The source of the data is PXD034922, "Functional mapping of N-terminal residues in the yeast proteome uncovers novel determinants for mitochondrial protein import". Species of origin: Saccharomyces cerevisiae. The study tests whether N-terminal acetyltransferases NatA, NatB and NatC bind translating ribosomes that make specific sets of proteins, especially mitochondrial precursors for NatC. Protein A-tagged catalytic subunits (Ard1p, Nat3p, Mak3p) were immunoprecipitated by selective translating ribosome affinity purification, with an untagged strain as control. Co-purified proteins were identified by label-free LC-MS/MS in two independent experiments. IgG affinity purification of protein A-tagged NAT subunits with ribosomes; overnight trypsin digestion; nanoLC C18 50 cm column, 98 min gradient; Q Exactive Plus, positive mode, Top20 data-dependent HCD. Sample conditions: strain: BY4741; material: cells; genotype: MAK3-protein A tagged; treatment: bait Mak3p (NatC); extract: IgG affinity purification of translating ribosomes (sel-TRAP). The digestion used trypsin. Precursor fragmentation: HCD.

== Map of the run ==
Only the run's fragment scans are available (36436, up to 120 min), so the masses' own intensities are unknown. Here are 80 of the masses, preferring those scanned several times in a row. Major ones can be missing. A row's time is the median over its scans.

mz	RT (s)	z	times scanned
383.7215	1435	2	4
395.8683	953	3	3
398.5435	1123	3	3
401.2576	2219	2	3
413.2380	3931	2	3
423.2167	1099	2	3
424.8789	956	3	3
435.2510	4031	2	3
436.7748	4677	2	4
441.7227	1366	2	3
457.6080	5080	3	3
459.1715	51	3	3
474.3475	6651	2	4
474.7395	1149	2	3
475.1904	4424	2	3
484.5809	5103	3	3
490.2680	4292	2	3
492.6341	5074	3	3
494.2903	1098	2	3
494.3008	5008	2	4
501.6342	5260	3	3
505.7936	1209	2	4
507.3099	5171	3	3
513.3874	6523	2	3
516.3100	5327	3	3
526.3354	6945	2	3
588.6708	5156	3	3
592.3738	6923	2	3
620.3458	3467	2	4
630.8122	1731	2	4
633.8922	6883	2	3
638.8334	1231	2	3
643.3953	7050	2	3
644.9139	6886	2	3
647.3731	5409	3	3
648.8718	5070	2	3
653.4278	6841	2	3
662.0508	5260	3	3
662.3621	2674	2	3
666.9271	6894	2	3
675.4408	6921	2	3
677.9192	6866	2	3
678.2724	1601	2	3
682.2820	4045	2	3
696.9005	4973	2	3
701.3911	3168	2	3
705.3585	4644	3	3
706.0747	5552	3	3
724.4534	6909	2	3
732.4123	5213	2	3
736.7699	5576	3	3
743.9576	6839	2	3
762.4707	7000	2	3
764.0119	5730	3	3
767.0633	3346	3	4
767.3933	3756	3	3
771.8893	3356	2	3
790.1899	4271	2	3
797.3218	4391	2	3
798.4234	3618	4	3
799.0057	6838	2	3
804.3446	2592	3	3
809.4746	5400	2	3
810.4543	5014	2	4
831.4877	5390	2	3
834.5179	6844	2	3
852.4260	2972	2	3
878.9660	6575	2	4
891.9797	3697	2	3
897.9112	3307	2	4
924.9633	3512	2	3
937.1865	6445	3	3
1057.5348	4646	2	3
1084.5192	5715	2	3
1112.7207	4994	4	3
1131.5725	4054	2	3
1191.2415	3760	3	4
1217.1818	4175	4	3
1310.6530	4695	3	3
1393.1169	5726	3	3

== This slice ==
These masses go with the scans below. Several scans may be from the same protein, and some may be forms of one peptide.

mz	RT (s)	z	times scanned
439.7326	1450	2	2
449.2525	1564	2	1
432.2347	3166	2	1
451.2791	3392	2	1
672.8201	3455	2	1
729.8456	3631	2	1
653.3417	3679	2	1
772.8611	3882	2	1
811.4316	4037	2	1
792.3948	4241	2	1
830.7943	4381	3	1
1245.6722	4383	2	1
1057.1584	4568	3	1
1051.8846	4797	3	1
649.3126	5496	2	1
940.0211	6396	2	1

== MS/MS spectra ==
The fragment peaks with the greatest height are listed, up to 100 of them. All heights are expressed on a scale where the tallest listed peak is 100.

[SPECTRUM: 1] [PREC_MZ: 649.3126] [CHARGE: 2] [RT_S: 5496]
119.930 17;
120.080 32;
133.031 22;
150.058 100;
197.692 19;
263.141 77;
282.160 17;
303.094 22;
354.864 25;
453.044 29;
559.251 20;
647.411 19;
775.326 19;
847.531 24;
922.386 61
Proposed peptide: MADQLTDFLIM, 0.99
Annotated peaks:
immonium F 120.080
y1 150.058
y2 263.141
b5 559.251
b7 775.326
b8 922.386

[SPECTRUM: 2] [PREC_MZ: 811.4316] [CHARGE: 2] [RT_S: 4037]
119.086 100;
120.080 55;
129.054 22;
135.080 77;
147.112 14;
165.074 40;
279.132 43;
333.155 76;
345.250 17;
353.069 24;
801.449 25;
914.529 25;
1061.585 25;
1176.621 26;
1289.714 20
Proposed peptide: FGQLDFIDNNIVVK, 0.99
Annotated peaks:
immonium F 120.080
y1 147.112
b3 333.155
y3 345.250
y7 801.449
y8 914.529
y9 1061.585
y10 1176.621
y11 1289.714

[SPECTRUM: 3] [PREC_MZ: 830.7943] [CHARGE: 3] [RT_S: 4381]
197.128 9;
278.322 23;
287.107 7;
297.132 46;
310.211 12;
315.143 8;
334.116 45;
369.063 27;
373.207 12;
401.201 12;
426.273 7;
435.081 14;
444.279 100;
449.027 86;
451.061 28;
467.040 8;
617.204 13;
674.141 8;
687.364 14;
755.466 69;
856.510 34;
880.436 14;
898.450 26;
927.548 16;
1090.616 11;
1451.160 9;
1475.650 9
Proposed peptide: ATIDIDTSVPVISSYATPTIPLSK picked at isotope +1, 0.90
Annotated peaks:
internal VP 197.128
internal PVI 310.211
a4 373.207
b4 401.201
y4-18 426.273
y4 444.279
y7 755.466
y8 856.510
b9-18 898.450
y9 927.548
y10 1090.616

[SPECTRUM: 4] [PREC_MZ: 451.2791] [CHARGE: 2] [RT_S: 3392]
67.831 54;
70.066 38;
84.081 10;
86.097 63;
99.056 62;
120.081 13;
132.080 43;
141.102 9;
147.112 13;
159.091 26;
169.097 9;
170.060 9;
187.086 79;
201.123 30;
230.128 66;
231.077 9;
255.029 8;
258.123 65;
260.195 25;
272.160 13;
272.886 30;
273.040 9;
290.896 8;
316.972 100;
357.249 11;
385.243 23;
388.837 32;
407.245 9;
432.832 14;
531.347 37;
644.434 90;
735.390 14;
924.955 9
Proposed peptide: AWLSAIIK, 0.95
Annotated peaks:
immonium K-17 84.081
immonium L/I 86.097
y1 147.112
immonium W 159.091
a2 230.128
b2 258.123
y2 260.195
internal LSA 272.160
internal LSAI 385.243
y7-17^2 407.245
y5 531.347
y6 644.434

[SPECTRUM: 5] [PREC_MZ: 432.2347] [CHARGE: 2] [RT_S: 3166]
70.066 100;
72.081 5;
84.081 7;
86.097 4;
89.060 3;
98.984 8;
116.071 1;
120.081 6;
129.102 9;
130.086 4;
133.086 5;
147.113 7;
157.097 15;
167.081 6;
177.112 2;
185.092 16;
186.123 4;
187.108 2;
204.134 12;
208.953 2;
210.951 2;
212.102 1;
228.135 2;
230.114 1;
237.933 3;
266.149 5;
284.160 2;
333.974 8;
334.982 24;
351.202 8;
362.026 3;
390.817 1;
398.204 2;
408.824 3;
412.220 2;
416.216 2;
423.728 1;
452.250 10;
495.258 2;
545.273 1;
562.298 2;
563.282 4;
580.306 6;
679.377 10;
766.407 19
Proposed peptide: PSVQTFGK, 0.99
Annotated peaks:
immonium P 70.066
immonium V 72.081
immonium K-17 84.081
immonium F 120.081
y1-18 129.102
y1-17 130.086
y1 147.113
a2 157.097
b2-18 167.081
b2 185.092
y2-18 186.123
y2-17 187.108
y2 204.134
internal QT-18 212.102
internal VQ 228.135
internal QT 230.114
b3-18 266.149
b3 284.160
y3 351.202
b4 412.220
internal SVQT 416.216
y4 452.250
b5-18 495.258
y5-18 562.298
y5-17 563.282
y5 580.306
y6 679.377
y7 766.407

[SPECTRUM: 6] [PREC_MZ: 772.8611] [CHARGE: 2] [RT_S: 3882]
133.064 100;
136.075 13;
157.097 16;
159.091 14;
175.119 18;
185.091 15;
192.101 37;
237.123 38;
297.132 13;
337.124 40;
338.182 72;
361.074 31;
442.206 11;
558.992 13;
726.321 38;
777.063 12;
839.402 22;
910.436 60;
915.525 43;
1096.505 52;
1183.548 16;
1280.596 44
Proposed peptide: YTPSWALSWDYR, 0.99
Annotated peaks:
immonium Y 136.075
internal PS-28 157.097
immonium W 159.091
y1 175.119
internal PS 185.091
a2 237.123
y2 338.182
internal PSWA 442.206
y5 726.321
y6 839.402
y7 910.436
y8 1096.505
y9 1183.548
y10 1280.596

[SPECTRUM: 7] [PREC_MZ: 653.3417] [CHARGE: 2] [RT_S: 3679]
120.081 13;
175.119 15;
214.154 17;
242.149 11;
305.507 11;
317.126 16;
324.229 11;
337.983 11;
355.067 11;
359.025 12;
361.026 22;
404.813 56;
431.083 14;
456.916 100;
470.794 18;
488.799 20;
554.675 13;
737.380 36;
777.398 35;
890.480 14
Proposed peptide: MGQVLPFNMIR, 0.90
Annotated peaks:
immonium F 120.081
y1 175.119
b3 317.126
y6 777.398
y7 890.480

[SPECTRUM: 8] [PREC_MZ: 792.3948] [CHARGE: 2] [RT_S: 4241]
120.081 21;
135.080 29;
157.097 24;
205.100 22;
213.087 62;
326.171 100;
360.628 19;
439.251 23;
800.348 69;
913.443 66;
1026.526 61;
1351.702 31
Proposed peptide: TMPDILLSSFNSMK, 0.90
Annotated peaks:
immonium F 120.081
a2 205.100
internal PD 213.087
internal PDI 326.171
y7 800.348
y8 913.443
y9 1026.526
y12 1351.702

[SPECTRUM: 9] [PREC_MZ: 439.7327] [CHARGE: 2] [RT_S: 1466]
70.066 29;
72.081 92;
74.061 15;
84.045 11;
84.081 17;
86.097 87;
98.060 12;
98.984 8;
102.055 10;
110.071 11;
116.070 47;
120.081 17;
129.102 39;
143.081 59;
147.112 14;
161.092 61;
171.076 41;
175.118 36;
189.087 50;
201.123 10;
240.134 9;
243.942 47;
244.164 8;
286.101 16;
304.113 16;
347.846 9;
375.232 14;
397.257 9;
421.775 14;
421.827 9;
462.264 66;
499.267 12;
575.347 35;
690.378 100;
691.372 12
Proposed peptide: STDLSSIR, 0.99
Annotated peaks:
immonium T 74.061
immonium L/I 86.097
a2 161.092
b2-18 171.076
y1 175.118
b2 189.087
internal LS 201.123
b3-18 286.101
b3 304.113
y3 375.232
y4 462.264
y5 575.347
y6 690.378

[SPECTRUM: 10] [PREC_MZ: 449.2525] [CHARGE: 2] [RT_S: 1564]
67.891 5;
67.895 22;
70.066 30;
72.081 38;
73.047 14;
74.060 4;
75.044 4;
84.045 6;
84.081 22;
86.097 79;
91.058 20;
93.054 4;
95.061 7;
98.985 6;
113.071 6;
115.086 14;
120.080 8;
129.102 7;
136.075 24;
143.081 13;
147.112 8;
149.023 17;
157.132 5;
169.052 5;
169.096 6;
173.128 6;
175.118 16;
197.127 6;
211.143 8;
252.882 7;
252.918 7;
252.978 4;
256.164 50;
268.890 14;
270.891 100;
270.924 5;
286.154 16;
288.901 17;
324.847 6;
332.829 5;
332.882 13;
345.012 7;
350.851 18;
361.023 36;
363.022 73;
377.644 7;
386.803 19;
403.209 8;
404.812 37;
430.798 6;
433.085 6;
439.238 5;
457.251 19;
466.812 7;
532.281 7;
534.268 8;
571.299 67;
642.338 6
Proposed peptide: AALAPAPMR, 0.99
Annotated peaks:
immonium P 70.066
immonium L/I 86.097
a2 115.086
b2 143.081
y1 175.118
b3 256.164
y5^2 286.154
y3 403.209
y5 571.299
y6 642.338

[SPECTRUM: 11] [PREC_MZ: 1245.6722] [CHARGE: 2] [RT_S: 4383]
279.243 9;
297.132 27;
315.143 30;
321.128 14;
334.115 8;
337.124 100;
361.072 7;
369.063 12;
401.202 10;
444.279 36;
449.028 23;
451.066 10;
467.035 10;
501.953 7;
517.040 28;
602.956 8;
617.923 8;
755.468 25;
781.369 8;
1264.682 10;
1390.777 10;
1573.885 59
Proposed peptide: ATIDIDTSVPVISSYATPTIPLSK picked at isotope +1, 0.60
Annotated peaks:
b4 401.202
y4 444.279
y7 755.468
y12 1264.682
y15 1573.885

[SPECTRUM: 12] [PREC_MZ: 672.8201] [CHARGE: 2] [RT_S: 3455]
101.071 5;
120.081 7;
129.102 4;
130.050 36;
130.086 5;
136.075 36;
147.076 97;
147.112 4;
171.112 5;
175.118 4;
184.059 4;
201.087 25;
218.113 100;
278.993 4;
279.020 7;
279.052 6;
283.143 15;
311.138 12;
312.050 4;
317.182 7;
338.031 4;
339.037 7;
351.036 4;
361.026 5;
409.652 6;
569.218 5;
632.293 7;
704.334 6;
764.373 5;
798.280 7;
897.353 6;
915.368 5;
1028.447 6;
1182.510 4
Proposed peptide: YFSESDSVLVAQ, 0.90
Annotated peaks:
immonium Q 101.071
immonium F 120.081
y1-17 130.050
immonium Y 136.075
y1 147.076
internal VA 171.112
y2-17 201.087
y2 218.113
a2 283.143
b2 311.138
y3 317.182
b8-18 897.353
b8 915.368
b9 1028.447

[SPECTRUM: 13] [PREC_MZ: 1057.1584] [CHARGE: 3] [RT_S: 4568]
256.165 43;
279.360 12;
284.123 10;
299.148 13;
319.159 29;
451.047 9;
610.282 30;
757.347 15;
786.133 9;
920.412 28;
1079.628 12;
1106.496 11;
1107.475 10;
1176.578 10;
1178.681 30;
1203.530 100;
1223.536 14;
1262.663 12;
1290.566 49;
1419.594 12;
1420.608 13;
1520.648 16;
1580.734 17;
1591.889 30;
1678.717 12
Proposed peptide: ALALGSSTVMMGGMLAGTTESPGEYFYQDGK, 0.90
Annotated peaks:
b3 256.165
internal PGE 284.123
y3 319.159
y5 610.282
y6 757.347
y7 920.412
b13 1176.578
y10 1203.530
y11 1290.566
y12 1419.594
y12 iso1 1420.608
y13 1520.648
y15 1678.717

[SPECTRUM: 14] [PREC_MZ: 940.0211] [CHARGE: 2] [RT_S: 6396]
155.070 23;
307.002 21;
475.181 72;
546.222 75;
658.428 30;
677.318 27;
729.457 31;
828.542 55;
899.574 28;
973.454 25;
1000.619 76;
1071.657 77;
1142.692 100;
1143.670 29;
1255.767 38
Proposed peptide: M(ox)YLNGGRAIIPNRFLK, 0.45
Annotated peaks:
y8 1000.619
y9 1071.657

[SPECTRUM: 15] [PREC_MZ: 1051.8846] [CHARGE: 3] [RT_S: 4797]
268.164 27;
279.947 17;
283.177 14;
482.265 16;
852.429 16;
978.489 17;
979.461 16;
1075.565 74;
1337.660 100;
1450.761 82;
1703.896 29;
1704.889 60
Proposed peptide: TRGGLTYNDFLVLPGLVDFPSSEVSLQTK, 0.60
Annotated peaks:
internal LPG 268.164
y16^2 852.429
y9 978.489
y10 1075.565
b12 1337.660
b13 1450.761
y16 1703.896

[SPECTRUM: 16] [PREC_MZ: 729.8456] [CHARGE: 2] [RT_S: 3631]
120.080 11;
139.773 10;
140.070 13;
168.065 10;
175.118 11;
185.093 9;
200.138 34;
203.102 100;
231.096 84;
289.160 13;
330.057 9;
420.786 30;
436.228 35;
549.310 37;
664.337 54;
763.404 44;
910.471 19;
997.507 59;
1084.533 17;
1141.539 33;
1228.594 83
Proposed peptide: TESGSSFVDLFNR, 0.99
Annotated peaks:
immonium F 120.080
y1 175.118
a2 203.102
b2 231.096
y2 289.160
y3 436.228
y4 549.310
y5 664.337
y6 763.404
y7 910.471
y8 997.507
y9 1084.533
y11 1228.594

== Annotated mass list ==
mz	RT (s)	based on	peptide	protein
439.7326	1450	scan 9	STDLSSIR	HEH2
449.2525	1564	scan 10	AALAPAPMR	MRPS9
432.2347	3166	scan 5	PSVQTFGK	RPS16A
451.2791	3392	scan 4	AWLSAIIK	BOI1
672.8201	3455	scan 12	YFSESDSVLVAQ	IMD3 (or a close relative)
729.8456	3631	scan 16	TESGSSFVDLFNR	BOI1
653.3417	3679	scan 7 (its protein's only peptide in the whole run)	MGQVLPFNMIR	MSC6 (rests on one peptide)
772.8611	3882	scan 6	YTPSWALSWDYR	CCR4
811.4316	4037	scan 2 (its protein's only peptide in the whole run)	FGQLDFIDNNIVVK	SPP1 (rests on one peptide)
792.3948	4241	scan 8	TMPDILLSSFNSMK	SST2
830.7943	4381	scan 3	ATIDIDTSVPVISSYATPTIPLSK picked at isotope +1	BOI1
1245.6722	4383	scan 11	ATIDIDTSVPVISSYATPTIPLSK picked at isotope +1 (uncertain)	BOI1, if the peptide is right
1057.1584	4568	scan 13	ALALGSSTVMMGGMLAGTTESPGEYFYQDGK	IMD3 (or a close relative)
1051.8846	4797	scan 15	TRGGLTYNDFLVLPGLVDFPSSEVSLQTK (uncertain)	IMD3, if the peptide is right
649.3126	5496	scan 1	MADQLTDFLIM	DED1 (or a close relative)
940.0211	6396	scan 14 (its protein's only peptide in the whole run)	M(ox)YLNGGRAIIPNRFLK (only a guess)	UBP11, if the peptide is right (rests on one peptide)

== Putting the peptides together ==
- Scans 3, 4 and 16: 3 peptides of BEM1-interacting protein 1 (BOI1, P38041). These scans cover residues 523-535 and 885-916 of its 980 residues. Scan 11 may belong here too.
- Scans 12 and 13: 2 peptides of Inosine-5'-monophosphate dehydrogenase 3 (IMD3, P50095). These scans cover residues 380-410 and 438-449 of its 523 residues. Each could also come from a close relative. Scan 15 may belong here too.